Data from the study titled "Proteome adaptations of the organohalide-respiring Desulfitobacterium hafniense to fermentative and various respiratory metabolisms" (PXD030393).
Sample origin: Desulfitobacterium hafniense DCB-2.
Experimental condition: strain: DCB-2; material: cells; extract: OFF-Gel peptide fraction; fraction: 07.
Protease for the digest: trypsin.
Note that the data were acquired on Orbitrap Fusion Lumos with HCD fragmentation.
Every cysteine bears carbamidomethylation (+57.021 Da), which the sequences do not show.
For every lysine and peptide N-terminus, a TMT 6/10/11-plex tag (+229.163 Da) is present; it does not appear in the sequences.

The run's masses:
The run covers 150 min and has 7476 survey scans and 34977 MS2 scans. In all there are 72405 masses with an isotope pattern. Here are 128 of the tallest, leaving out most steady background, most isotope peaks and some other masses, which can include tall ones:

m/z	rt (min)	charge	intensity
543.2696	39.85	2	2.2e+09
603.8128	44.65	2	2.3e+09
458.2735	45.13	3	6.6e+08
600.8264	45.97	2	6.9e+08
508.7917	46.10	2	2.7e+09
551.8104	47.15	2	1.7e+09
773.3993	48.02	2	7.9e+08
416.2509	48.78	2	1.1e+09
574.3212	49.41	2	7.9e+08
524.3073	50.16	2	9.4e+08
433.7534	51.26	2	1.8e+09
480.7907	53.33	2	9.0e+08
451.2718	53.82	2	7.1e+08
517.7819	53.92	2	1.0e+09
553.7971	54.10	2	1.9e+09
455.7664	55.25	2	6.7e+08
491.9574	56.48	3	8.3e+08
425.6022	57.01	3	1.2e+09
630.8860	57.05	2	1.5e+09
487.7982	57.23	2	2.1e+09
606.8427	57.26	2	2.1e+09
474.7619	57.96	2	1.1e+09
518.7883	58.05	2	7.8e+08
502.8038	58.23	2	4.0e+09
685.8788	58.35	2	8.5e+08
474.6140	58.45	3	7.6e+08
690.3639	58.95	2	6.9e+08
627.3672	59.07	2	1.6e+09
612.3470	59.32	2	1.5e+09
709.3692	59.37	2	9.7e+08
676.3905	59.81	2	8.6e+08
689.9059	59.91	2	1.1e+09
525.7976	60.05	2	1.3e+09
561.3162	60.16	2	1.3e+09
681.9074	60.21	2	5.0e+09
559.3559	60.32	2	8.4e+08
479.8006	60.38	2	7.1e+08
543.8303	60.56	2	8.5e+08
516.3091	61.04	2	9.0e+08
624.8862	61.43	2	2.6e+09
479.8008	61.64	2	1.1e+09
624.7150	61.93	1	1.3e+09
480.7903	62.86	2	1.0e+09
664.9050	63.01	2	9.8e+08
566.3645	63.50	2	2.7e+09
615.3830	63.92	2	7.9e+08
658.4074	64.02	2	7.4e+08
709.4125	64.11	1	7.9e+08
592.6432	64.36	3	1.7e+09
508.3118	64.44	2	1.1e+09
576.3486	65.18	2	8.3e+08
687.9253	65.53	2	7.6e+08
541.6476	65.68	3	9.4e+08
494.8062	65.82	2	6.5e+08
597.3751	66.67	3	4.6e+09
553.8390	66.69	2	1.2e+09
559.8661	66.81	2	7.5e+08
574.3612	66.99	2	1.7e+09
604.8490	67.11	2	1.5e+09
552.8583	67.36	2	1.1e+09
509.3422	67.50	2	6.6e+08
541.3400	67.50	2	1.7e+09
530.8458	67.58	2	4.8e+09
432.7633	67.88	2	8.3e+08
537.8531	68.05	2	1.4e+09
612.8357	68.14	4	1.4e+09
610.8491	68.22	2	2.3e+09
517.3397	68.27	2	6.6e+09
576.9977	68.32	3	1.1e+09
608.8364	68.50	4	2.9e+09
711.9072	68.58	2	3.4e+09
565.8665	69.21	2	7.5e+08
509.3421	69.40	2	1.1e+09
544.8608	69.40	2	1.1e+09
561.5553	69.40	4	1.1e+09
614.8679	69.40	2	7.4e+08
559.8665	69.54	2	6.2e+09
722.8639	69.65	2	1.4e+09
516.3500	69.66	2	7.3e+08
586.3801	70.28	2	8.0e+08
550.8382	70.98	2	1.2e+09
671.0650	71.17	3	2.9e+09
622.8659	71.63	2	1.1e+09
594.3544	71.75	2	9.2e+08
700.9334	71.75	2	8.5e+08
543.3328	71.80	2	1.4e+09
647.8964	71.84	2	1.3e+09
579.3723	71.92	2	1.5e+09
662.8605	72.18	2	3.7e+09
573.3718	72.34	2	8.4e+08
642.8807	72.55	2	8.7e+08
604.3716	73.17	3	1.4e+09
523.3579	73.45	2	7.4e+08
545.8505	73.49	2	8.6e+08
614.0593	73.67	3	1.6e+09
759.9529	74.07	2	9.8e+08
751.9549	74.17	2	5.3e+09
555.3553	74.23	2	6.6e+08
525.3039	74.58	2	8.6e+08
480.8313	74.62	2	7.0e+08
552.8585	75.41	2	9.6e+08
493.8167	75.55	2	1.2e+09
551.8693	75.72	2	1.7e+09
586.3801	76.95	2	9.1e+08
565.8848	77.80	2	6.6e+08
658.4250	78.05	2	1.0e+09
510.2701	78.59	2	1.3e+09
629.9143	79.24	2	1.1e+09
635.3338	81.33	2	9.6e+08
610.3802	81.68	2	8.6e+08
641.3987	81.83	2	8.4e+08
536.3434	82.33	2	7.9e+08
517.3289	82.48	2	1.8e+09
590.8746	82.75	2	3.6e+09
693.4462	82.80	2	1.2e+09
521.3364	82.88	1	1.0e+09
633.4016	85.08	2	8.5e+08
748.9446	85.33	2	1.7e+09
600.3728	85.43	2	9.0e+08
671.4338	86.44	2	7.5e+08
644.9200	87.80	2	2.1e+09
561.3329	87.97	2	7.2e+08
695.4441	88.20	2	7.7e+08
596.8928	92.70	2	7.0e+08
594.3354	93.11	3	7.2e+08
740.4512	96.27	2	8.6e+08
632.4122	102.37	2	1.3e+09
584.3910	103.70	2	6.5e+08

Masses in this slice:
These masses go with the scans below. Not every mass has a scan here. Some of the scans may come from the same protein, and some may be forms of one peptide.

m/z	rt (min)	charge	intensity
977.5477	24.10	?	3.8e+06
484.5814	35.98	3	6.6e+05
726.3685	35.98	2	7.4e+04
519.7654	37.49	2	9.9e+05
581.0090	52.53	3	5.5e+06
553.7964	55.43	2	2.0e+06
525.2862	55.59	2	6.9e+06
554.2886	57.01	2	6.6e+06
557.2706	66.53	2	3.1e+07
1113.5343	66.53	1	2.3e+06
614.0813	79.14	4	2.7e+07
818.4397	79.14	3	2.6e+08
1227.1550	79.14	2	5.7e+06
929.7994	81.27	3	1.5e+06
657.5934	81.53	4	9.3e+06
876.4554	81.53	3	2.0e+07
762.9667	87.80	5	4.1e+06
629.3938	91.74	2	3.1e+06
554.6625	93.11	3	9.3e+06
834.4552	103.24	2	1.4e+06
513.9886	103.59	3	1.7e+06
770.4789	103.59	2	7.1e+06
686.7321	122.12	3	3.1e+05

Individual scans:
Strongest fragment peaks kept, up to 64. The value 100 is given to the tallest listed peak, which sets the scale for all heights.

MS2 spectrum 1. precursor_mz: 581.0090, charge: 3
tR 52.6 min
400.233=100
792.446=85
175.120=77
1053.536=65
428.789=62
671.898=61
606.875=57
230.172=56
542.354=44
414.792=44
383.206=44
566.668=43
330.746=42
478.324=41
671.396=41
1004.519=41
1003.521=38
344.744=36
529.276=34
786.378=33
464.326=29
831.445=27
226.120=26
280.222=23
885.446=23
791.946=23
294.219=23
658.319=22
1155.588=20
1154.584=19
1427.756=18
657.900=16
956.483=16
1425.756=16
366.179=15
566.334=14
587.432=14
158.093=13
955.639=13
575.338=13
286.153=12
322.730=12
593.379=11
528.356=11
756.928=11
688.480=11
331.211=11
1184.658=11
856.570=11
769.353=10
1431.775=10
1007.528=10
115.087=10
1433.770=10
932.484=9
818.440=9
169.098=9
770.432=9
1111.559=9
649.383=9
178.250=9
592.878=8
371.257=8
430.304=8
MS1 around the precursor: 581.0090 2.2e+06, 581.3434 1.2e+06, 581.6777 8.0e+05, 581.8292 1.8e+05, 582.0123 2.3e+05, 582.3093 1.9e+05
Call: KTPAVQEEPQR [99%]
Source protein: Probable septum site-determining protein MinC (minC, B8FUT2)
Peak labels:
- 400.233: y3
- 175.120: y1
- 1053.536: y9
- 428.789: b4++
- 671.898: b8++ isotope
- 606.875: b7++
- 230.172: intact tag
- 542.354: b6++
- 383.206: y3-NH3
- 478.324: b5++
- 671.396: b8++
- 344.744: b2++
- 529.276: y4
- 786.378: y6
- 226.120: PQ internal
- 885.446: y7
- 294.219: b1++
- 658.319: y5
- 1155.588: y10 isotope
- 1154.584: y10
- 956.483: y8
- 587.432: b1
- 158.093: y1-NH3
- 955.639: b5
- 575.338: prec-NH3+++
- 286.153: y2-NH3
- 688.480: b2
- 856.570: b4
- 769.353: y6-NH3
- 169.098: PA internal

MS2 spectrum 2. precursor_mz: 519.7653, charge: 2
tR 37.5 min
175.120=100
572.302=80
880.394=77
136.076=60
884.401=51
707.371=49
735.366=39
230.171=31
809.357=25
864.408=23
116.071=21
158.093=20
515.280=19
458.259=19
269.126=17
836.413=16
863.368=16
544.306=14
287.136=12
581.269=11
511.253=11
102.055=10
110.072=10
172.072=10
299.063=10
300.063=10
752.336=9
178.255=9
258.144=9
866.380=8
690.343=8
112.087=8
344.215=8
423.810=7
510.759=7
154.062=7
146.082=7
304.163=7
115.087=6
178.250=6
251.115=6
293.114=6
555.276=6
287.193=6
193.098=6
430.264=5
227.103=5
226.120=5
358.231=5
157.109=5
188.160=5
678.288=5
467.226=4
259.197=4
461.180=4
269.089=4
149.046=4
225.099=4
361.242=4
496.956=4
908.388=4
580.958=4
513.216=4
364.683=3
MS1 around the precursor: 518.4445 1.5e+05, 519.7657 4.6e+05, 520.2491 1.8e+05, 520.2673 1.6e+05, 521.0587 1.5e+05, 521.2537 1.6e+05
Call: GGNGGYQ[+0.9840]R [99%]
Source protein: Uncharacterized protein (Dhaf_0281, B8G0T0)
Peak labels:
- 175.120: y1
- 572.302: b5
- 136.076: Y immonium
- 707.371: a6
- 735.366: b6
- 230.171: intact tag
- 864.408: b7
- 158.093: y1-NH3
- 515.280: b4
- 458.259: b3
- 836.413: a7
- 544.306: a5
- 287.136: y2-NH3
- 581.269: y5
- 511.253: prec-NH3++
- 172.072: GN internal
- 752.336: y7
- 112.087: R-NH3 immonium
- 344.215: b2
- 510.759: prec-H2O++
- 304.163: y2
- 293.114: YQ[+0.9840] internal
- 555.276: b5-NH3
- 287.193: b1
- 430.264: a3
- 157.109: y1-H2O
- 678.288: y6-NH3
- 467.226: y3
- 259.197: a1

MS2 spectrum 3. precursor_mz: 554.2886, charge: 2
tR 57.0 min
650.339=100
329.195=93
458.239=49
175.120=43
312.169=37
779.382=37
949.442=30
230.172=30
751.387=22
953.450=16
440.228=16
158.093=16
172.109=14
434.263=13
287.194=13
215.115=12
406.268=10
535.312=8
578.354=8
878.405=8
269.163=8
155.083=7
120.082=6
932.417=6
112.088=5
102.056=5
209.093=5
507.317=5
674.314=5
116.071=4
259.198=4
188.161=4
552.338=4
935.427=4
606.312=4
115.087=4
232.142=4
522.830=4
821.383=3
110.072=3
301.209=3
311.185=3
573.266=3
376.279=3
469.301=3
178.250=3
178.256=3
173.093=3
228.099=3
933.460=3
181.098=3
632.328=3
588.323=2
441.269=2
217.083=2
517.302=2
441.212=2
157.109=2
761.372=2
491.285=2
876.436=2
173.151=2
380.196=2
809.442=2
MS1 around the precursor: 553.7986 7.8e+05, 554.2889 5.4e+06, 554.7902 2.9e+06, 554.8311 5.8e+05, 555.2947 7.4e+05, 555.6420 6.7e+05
Call: GFTN[+0.9840]EPGR [99%]
Source protein: Uncharacterized protein (Dhaf_0281, B8G0T0)
Peak labels:
- 650.339: b4
- 329.195: y3
- 458.239: y4
- 175.120: y1
- 312.169: y3-NH3
- 779.382: b5
- 230.172: intact tag
- 751.387: a5
- 440.228: y4-H2O
- 158.093: y1-NH3
- 434.263: b2
- 287.194: b1
- 215.115: y2-NH3
- 406.268: a2
- 535.312: b3
- 155.083: PG internal
- 120.082: F immonium
- 112.088: R-NH3 immonium
- 102.056: E immonium
- 507.317: a3
- 674.314: y6
- 259.198: a1
- 232.142: y2
- 821.383: y7
- 311.185: y3-H2O
- 573.266: y5
- 933.460: b7
- 632.328: b4-H2O
- 217.083: TN[+0.9840] internal
- 517.302: b3-H2O
- 441.212: y4-NH3
- 157.109: y1-H2O
- 761.372: b5-H2O
- 876.436: b6

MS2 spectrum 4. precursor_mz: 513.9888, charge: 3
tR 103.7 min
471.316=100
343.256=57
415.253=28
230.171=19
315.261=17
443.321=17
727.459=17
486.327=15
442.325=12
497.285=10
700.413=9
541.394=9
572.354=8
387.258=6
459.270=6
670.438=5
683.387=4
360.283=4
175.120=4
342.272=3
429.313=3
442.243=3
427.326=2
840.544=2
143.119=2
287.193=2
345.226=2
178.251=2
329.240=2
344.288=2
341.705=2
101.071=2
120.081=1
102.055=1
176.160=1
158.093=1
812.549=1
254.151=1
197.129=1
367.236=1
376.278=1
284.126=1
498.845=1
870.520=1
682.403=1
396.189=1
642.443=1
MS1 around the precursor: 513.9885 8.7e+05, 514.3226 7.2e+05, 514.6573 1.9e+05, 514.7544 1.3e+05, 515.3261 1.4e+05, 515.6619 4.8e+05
Call: LVVEGIQLNGLR [99%]
Source protein: Probable septum site-determining protein MinC (minC, B8FUT2)
Peak labels:
- 343.256: b1
- 230.171: intact tag
- 315.261: a1
- 727.459: b5
- 442.325: b2
- 700.413: y6
- 541.394: b3
- 572.354: y5
- 459.270: y4
- 670.438: b4
- 683.387: y6-NH3
- 175.120: y1
- 442.243: y4-NH3
- 840.544: b6
- 345.226: y3
- 101.071: Q immonium
- 102.055: E immonium
- 158.093: y1-NH3
- 812.549: a6
- 870.520: y8
- 642.443: a4

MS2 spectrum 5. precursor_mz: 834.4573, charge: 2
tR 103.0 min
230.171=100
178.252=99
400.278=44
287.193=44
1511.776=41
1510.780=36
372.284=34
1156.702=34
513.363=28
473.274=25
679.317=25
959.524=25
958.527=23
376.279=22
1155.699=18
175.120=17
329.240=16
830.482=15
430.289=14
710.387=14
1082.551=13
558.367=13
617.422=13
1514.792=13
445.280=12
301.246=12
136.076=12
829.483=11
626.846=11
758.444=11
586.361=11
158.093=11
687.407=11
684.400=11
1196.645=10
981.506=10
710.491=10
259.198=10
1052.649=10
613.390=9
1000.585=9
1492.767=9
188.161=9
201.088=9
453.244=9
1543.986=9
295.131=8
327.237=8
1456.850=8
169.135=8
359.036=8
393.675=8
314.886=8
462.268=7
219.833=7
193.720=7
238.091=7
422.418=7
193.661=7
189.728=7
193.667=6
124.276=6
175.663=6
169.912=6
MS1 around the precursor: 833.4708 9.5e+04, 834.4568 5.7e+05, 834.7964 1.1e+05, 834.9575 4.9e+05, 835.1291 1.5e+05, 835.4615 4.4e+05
Call: GWLTAAEVYSSVR [95%]
Source protein: Probable septum site-determining protein MinC (minC, B8FUT2)
Peak labels:
- 230.171: intact tag
- 287.193: b1
- 473.274: b2
- 959.524: b7 isotope
- 958.527: b7
- 175.120: y1
- 710.387: y6
- 1082.551: y10
- 558.367: a3
- 445.280: a2
- 136.076: Y immonium
- 829.483: b6
- 758.444: b5
- 586.361: b3
- 158.093: y1-NH3
- 687.407: b4
- 981.506: y9
- 259.198: a1

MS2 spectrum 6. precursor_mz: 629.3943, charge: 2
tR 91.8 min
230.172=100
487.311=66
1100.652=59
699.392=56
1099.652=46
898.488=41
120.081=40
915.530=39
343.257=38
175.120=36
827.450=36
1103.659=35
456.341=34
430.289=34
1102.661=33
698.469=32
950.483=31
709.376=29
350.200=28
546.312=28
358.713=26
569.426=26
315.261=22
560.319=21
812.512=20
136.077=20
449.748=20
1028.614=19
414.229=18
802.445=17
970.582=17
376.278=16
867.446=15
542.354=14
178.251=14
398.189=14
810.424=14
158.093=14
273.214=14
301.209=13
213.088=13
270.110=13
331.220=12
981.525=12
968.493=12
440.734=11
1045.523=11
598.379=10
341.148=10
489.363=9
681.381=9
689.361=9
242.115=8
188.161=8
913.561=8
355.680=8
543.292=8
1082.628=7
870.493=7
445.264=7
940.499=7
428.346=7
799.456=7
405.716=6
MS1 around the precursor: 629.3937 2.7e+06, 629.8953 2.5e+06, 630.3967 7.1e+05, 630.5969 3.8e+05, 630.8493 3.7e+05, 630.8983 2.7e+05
Call: LLLENTGLR [99%]
Source protein: Stage 0 sporulation protein A homolog (Dhaf_4674, B8FXS0)
Peak labels:
- 230.172: intact tag
- 915.530: y8
- 343.257: b1
- 175.120: y1
- 456.341: b2
- 698.469: b4
- 569.426: b3
- 315.261: a1
- 560.319: y5
- 812.512: b5
- 802.445: y7
- 970.582: b7
- 158.093: y1-NH3
- 689.361: y6
- 913.561: b6
- 543.292: y5-NH3
- 428.346: a2

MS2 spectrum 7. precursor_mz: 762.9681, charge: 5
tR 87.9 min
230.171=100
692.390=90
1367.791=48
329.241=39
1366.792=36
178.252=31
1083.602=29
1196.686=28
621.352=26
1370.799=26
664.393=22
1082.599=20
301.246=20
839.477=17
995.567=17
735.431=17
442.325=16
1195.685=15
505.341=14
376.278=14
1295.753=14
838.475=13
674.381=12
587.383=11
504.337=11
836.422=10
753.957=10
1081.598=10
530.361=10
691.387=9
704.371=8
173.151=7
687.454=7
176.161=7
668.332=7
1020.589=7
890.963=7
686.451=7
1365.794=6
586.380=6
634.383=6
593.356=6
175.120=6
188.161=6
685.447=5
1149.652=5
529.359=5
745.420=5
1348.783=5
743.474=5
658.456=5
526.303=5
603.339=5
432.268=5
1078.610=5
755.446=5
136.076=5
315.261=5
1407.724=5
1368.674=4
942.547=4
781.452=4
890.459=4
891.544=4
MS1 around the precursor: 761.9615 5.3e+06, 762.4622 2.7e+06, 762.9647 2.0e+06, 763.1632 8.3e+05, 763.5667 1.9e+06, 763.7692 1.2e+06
Call: QM[+15.9949]YPAVCASCGVDTM[+15.9949]VPFQPSGDKPVYCR [60%]
Source protein: Uncharacterized protein (Dhaf_0281, B8G0T0), if the peptide is right
Peak labels:
- 230.171: intact tag
- 836.422: b5
- 704.371: y10++
- 668.332: b3
- 890.963: y13++ isotope
- 175.120: y1
- 526.303: y6++
- 136.076: Y immonium
- 1407.724: y10
- 890.459: y13++
Further peaks fit a co-eluting peptide: VISGVGFEGAK (2+), giving y1 376.278, b2 442.325, y3 504.337, b3 529.359, b4 586.380, b5 685.447

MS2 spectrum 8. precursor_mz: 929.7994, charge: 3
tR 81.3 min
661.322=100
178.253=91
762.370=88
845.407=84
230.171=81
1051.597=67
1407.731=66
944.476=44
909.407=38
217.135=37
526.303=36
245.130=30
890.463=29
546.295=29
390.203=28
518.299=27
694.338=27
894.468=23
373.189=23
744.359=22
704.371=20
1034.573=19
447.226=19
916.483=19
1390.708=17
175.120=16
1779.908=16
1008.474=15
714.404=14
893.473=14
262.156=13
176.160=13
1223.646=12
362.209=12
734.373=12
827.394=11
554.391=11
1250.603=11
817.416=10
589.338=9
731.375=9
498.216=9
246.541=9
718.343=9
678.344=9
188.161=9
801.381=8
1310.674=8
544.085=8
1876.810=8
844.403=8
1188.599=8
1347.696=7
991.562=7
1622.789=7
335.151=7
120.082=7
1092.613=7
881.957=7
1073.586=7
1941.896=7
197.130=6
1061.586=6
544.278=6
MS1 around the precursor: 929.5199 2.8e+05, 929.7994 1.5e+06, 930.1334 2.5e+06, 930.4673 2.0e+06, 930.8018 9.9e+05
Call: CGVDTM[+15.9949]VPFQPSGDKPVYCR [99%]
Source protein: Uncharacterized protein (Dhaf_0281, B8G0T0)
Peak labels:
- 661.322: b4
- 762.370: b5
- 845.407: b6-CH4SO
- 230.171: intact tag
- 1051.597: y6
- 1407.731: y10
- 944.476: b7-CH4SO
- 909.407: b6
- 217.135: PF-CO internal
- 526.303: y6++
- 245.130: PF internal
- 890.463: y13++
- 546.295: b3
- 390.203: b1
- 518.299: a3
- 694.338: y5
- 373.189: PFQ internal
- 744.359: b5-H2O
- 704.371: y10++
- 1034.573: y6-NH3
- 447.226: b2
- 1390.708: y10-NH3
- 175.120: y1
- 1779.908: y13
- 1008.474: b7
- 714.404: PSGDK internal
- 1223.646: y8
- 362.209: a1
- 734.373: a5
- 554.391: KPV internal
- 498.216: y3
- 1310.674: y9
- 1188.599: b9-CH4SO
- 335.151: y2
- 120.082: F immonium
- 197.130: VP internal

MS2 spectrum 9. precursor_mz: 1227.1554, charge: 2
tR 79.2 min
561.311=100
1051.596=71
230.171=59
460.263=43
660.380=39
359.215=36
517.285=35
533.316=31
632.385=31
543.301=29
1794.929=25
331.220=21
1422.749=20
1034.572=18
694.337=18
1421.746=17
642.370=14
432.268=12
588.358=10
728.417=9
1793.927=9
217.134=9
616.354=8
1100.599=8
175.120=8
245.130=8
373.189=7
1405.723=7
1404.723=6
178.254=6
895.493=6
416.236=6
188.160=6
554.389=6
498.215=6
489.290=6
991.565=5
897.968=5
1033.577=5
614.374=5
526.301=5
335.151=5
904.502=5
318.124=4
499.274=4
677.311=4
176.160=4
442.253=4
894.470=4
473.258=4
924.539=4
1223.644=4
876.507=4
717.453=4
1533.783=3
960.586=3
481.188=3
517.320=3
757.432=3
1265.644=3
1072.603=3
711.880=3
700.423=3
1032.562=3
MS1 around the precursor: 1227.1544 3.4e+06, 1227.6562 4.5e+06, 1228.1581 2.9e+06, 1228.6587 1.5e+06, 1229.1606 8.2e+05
Call: ETTVPFQPTGDKPVYCR [99%]
Source protein: a variant or close relative of Uncharacterized protein (Dhaf_0281, B8G0T0)
Peak labels:
- 561.311: b3
- 1051.596: y6
- 230.171: intact tag
- 460.263: b2
- 660.380: b4
- 359.215: b1
- 533.316: a3
- 632.385: a4
- 543.301: b3-H2O
- 331.220: a1
- 1422.749: y10 isotope
- 1034.572: y6-NH3
- 694.337: y5
- 1421.746: y10
- 642.370: b4-H2O
- 432.268: a2
- 728.417: PTGDK internal
- 1793.927: y13
- 217.134: PF-CO internal
- 175.120: y1
- 245.130: PF internal
- 373.189: PFQ internal
- 1405.723: y10-NH3 isotope
- 1404.723: y10-NH3
- 554.389: KPV internal
- 498.215: y3
- 335.151: y2
- 904.502: b6
- 318.124: y2-NH3
- 677.311: y5-NH3
- 442.253: b2-H2O
- 1223.644: y8
- 876.507: a6
- 717.453: KPVY internal
- 481.188: y3-NH3
- 757.432: b5
- 1032.562: b7

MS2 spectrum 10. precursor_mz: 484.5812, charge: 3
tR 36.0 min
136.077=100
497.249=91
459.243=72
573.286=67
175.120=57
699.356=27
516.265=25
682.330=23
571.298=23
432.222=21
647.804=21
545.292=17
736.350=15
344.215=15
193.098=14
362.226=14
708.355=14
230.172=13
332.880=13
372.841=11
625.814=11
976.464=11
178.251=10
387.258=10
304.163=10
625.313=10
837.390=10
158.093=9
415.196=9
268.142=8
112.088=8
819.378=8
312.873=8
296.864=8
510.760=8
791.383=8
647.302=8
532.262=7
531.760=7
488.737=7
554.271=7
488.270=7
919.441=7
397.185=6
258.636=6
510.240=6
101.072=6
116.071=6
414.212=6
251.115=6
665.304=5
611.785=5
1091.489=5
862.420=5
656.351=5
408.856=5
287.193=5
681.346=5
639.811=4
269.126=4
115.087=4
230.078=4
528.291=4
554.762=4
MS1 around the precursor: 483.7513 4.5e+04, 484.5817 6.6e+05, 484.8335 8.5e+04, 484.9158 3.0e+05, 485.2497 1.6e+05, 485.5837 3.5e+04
Against scan 2, the neutral mass is about 413.21 Da heavier. The peaks in common include scan 2's b1, b2 and y1.
Call: GGN[+0.9840]GGYQRQER [99%]
Source protein: Uncharacterized protein (Dhaf_0281, B8G0T0)
Peak labels:
- 136.077: Y immonium
- 497.249: y8++
- 459.243: b3
- 573.286: b5
- 175.120: y1
- 699.356: y5-NH3
- 516.265: b4
- 571.298: y4-NH3
- 432.222: y3
- 545.292: a5
- 736.350: b6
- 344.215: b2
- 708.355: a6
- 230.172: intact tag
- 976.464: y8-NH3
- 304.163: y2
- 158.093: y1-NH3
- 415.196: y3-NH3
- 112.088: R-NH3 immonium
- 510.760: b8++
- 488.737: y8-NH3++
- 488.270: a4
- 919.441: y7-NH3
- 101.072: Q immonium
- 414.212: y3-H2O
- 1091.489: y9-NH3
- 862.420: y6-NH3
- 287.193: b1
- 230.078: GN[+0.9840]G internal
- 554.762: y9++

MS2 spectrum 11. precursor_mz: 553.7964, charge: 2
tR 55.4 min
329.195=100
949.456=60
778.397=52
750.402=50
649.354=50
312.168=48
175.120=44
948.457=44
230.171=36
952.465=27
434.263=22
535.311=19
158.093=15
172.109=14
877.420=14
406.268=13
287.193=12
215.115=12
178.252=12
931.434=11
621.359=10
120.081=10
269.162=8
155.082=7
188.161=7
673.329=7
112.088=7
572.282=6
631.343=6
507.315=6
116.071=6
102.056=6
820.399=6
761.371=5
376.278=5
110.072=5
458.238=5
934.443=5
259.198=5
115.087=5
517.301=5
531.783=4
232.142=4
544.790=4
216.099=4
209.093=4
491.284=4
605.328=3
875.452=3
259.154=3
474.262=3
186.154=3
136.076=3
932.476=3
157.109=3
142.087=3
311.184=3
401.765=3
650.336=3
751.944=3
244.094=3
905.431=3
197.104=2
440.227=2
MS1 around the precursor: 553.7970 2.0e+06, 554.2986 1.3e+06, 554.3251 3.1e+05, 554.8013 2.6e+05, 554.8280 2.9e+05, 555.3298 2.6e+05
Against scan 3, the neutral mass is about 0.98 Da lighter. The peaks in common include that scan's b1, b2, b3, y1, y2, y3 and y4. Shifted by that mass: that scan's b4 to 649.354, b5 to 778.397, b6 to 875.452, b7 to 932.476, y5 to 572.282.
Call: GFTNEPGR [99%]
Source protein: Uncharacterized protein (Dhaf_0281, B8G0T0)
Peak labels:
- 329.195: y3
- 778.397: b5
- 750.402: a5
- 649.354: b4
- 312.168: y3-NH3
- 175.120: y1
- 230.171: intact tag
- 434.263: b2
- 535.311: b3
- 158.093: y1-NH3
- 406.268: a2
- 287.193: b1
- 215.115: y2-NH3
- 621.359: a4
- 120.081: F immonium
- 155.082: PG internal
- 673.329: y6
- 112.088: R-NH3 immonium
- 572.282: y5
- 631.343: b4-H2O
- 507.315: a3
- 102.056: E immonium
- 820.399: y7
- 761.371: b5-NH3
- 458.238: y4
- 259.198: a1
- 517.301: b3-H2O
- 232.142: y2
- 544.790: prec-H2O++
- 216.099: TN internal
- 875.452: b6
- 932.476: b7
- 157.109: y1-H2O
- 311.184: y3-H2O
- 244.094: NE internal
- 440.227: y4-H2O

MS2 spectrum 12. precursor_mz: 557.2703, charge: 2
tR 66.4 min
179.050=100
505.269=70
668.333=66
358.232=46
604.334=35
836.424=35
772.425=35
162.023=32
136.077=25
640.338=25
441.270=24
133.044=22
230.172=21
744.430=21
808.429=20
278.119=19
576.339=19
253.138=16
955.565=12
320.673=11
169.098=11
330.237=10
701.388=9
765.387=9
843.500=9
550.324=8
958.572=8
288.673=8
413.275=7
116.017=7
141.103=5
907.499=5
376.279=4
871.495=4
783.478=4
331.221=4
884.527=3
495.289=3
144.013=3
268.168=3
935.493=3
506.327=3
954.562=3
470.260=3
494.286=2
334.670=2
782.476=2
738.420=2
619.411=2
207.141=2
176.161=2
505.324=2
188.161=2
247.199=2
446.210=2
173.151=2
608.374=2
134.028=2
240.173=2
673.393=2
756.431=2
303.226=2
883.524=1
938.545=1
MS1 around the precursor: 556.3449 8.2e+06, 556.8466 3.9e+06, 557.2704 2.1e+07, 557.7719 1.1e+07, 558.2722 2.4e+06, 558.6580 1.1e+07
Call: QM[+15.9949]YPAVC [99%]
Source protein: Uncharacterized protein (Dhaf_0281, B8G0T0)
Peak labels:
- 179.050: y1
- 505.269: b2
- 668.333: b3
- 358.232: b1
- 604.334: b3-CH4SO
- 836.424: b5
- 772.425: b5-CH4SO
- 136.077: Y immonium
- 640.338: a3
- 441.270: b2-CH4SO
- 133.044: C(cam) immonium
- 230.172: intact tag
- 808.429: a5
- 278.119: y2
- 169.098: PA internal
- 330.237: a1
- 701.388: b4-CH4SO
- 765.387: b4
- 141.103: PA-CO internal
- 907.499: a6
- 871.495: b6-CH4SO
- 268.168: PAV internal
- 935.493: b6
- 446.210: y4

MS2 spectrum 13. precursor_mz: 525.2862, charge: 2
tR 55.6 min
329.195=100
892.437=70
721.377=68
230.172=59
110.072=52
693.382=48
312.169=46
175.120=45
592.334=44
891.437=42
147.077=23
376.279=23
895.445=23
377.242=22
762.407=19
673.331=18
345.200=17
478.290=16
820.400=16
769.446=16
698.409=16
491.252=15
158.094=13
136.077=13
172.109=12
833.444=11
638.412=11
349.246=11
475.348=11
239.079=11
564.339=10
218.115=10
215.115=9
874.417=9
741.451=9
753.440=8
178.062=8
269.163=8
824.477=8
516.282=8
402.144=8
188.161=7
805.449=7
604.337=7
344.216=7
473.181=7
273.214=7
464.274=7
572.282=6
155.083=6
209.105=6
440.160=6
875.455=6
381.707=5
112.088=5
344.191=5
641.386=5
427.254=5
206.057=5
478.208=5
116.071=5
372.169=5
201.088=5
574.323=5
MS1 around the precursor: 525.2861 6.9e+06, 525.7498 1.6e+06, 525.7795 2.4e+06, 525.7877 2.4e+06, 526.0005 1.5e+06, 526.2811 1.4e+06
Compared with scan 11, the neutral mass is about 57.02 Da lighter. Shared peaks include that scan's y1, y3, y5 and y6. Shifted by that mass: that scan's b2 to 377.242 (b1 here), b3 to 478.290 (b2 here), b4 to 592.334 (b3 here), b5 to 721.377 (b4 here), b7 to 875.455 (b6 here).
Call: FTNEPGR [90%]
Source protein: Uncharacterized protein (Dhaf_0281, B8G0T0)
Peak labels:
- 329.195: y3
- 721.377: b4
- 230.172: intact tag
- 693.382: a4
- 312.169: y3-NH3
- 175.120: y1
- 592.334: b3
- 377.242: b1
- 673.331: y6
- 478.290: b2
- 158.094: y1-NH3
- 349.246: a1
- 564.339: a3
- 215.115: y2-NH3
- 516.282: prec-H2O++
- 572.282: y5
- 875.455: b6
- 112.088: R-NH3 immonium
- 574.323: b3-H2O

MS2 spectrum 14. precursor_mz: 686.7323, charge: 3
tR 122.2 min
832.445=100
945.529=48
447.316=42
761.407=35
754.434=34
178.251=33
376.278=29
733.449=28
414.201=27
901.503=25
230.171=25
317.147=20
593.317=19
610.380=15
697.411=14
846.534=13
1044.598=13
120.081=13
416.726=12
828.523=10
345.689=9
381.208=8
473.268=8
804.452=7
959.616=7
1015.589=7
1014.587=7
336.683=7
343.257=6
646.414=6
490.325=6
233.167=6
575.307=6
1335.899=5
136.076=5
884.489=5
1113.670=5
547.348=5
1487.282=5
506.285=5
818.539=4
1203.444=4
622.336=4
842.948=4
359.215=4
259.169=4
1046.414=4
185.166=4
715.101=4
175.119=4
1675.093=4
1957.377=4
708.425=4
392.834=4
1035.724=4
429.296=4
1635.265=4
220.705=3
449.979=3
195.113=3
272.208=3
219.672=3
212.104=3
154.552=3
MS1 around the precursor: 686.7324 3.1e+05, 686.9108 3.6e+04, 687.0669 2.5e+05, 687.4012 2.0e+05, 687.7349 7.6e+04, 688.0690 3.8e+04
Call: EFSPAAIVLFGSYAK [99%]
Source protein: DNA polymerase beta domain protein region (Dhaf_3858, B8FS86)
Peak labels:
- 832.445: b6
- 945.529: b7
- 447.316: y2
- 761.407: b5
- 754.434: y5
- 376.278: y1
- 901.503: y6
- 230.171: intact tag
- 593.317: b3
- 610.380: y3
- 697.411: y4
- 1044.598: b8
- 120.081: F immonium
- 804.452: a6
- 1015.589: y7 isotope
- 1014.587: y7
- 575.307: b3-H2O
- 136.076: Y immonium
- 506.285: b2
- 359.215: b1

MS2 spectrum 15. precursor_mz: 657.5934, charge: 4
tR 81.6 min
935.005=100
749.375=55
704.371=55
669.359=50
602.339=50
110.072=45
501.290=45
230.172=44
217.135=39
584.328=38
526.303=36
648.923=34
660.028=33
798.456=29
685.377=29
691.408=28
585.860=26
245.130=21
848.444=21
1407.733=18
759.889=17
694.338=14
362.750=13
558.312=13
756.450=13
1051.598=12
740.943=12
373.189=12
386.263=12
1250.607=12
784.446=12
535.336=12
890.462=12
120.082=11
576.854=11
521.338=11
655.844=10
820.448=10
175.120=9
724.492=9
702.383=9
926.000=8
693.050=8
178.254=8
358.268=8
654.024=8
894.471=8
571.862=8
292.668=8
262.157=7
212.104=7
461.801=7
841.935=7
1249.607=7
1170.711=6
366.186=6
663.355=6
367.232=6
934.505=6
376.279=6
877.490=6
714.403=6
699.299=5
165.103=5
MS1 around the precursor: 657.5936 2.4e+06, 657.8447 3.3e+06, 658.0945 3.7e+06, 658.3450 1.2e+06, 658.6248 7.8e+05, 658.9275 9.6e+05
Against scan 8, the neutral mass is about 160.03 Da lighter. Shared peaks include that scan's y1, y5, y6, y6++, y10, y10++ and y13++. Shifted by that mass: that scan's b3 to 386.263 (b2 here), b4 to 501.290 (b3 here), b5 to 602.339 (b4 here), b6 to 749.375 (b5 here), b7 to 848.444 (b6 here).
Call: GVDTM[+15.9949]VPFQPSGDKPVYCR [99%]
Source protein: Uncharacterized protein (Dhaf_0281, B8G0T0)
Peak labels:
- 749.375: b5
- 704.371: y10++
- 602.339: b4
- 501.290: b3
- 230.172: intact tag
- 584.328: b4-H2O
- 526.303: y6++
- 685.377: b5-CH4SO
- 848.444: b6
- 1407.733: y10
- 759.889: y11-NH3++
- 694.338: y5
- 1051.598: y6
- 373.189: PFQ internal
- 386.263: b2
- 784.446: b6-CH4SO
- 890.462: y13++
- 120.082: F immonium
- 655.844: y9++
- 820.448: a6
- 175.120: y1
- 358.268: a2
- 841.935: y12++
- 714.403: PSGDK internal

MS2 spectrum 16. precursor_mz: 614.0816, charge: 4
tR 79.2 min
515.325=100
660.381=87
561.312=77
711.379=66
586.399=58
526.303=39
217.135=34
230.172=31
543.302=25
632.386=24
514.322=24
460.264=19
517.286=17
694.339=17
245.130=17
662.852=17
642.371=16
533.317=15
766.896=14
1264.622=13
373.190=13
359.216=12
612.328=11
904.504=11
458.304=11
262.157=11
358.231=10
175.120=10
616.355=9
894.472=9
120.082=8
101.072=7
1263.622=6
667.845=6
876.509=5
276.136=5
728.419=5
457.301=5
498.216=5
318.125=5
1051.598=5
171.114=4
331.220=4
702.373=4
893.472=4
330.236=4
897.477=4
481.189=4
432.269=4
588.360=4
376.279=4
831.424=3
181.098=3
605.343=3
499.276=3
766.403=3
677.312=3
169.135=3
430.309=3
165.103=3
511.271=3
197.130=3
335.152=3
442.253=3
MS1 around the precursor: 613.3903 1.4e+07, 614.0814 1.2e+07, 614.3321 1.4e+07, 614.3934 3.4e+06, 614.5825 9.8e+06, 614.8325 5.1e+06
Same neutral mass as scan 9, in a different charge state and at about the same time. The peaks in common include scan 9's b3, b4, b6, y1, y2, y3, y5 and y6.
Call: ETTVPFQPTGDKPVYCR [99%]
Source protein: a variant or close relative of Uncharacterized protein (Dhaf_0281, B8G0T0)
Peak labels:
- 660.381: b4
- 561.312: b3
- 711.379: y10++
- 526.303: y6++
- 217.135: PF-CO internal
- 230.172: intact tag
- 543.302: b3-H2O
- 632.386: a4
- 460.264: b2
- 694.339: y5
- 245.130: PF internal
- 662.852: y9++
- 642.371: b4-H2O
- 533.317: a3
- 766.896: y11-NH3++
- 373.190: PFQ internal
- 359.216: b1
- 612.328: y8++
- 904.504: b6
- 175.120: y1
- 120.082: F immonium
- 101.072: Q immonium
- 876.509: a6
- 276.136: FQ internal
- 728.419: PTGDK internal
- 498.216: y3
- 318.125: y2-NH3
- 1051.598: y6
- 331.220: a1
- 702.373: y10-H2O++
- 897.477: y13++
- 481.189: y3-NH3
- 432.269: a2
- 766.403: y11-H2O++
- 677.312: y5-NH3
- 169.135: VP-CO internal
- 197.130: VP internal
- 335.152: y2
- 442.253: b2-H2O

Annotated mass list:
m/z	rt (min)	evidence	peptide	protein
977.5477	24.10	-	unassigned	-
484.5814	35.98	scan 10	GGN[+0.9840]GGYQRQER	Uncharacterized protein (B8G0T0)
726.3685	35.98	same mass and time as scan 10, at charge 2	GGN[+0.9840]GGYQRQER	Uncharacterized protein (B8G0T0)
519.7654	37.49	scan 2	GGNGGYQ[+0.9840]R	Uncharacterized protein (B8G0T0)
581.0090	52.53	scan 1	KTPAVQEEPQR	minC
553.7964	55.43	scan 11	GFTNEPGR	Uncharacterized protein (B8G0T0)
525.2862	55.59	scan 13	FTNEPGR	Uncharacterized protein (B8G0T0)
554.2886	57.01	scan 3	GFTN[+0.9840]EPGR	Uncharacterized protein (B8G0T0)
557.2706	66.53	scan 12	QM[+15.9949]YPAVC	Uncharacterized protein (B8G0T0)
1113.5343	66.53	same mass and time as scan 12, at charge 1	QM[+15.9949]YPAVC	Uncharacterized protein (B8G0T0)
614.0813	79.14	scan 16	ETTVPFQPTGDKPVYCR	a variant or close relative of Uncharacterized protein (B8G0T0)
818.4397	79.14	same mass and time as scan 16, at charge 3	ETTVPFQPTGDKPVYCR	a variant or close relative of Uncharacterized protein (B8G0T0)
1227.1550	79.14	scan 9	ETTVPFQPTGDKPVYCR	a variant or close relative of Uncharacterized protein (B8G0T0)
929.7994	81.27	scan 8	CGVDTM[+15.9949]VPFQPSGDKPVYCR	Uncharacterized protein (B8G0T0)
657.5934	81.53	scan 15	GVDTM[+15.9949]VPFQPSGDKPVYCR	Uncharacterized protein (B8G0T0)
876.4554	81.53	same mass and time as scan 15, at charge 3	GVDTM[+15.9949]VPFQPSGDKPVYCR	Uncharacterized protein (B8G0T0)
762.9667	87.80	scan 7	QM[+15.9949]YPAVCASCGVDTM[+15.9949]VPFQPSGDKPVYCR (uncertain)	Uncharacterized protein (B8G0T0), if the peptide is right
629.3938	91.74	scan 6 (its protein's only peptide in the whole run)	LLLENTGLR	Stage 0 sporulation protein A homolog (B8FXS0) (rests on one peptide)
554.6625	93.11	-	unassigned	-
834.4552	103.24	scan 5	GWLTAAEVYSSVR	minC
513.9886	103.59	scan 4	LVVEGIQLNGLR	minC
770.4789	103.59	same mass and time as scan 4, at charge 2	LVVEGIQLNGLR	minC
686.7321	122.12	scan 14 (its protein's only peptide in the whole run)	EFSPAAIVLFGSYAK	DNA polymerase beta domain protein region (B8FS86) (rests on one peptide)

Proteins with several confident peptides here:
- Scans 1, 4 and 5: 3 peptides of Probable septum site-determining protein MinC (minC, B8FUT2). These scans cover residues 79-102 and 211-222 of its 228 residues.
- Scans 2, 3, 8, 9, 10, 11, 12, 13, 15 and 16: 8 peptides of Uncharacterized protein (Dhaf_0281, B8G0T0) or of its close relatives. Scan 7 may belong here too.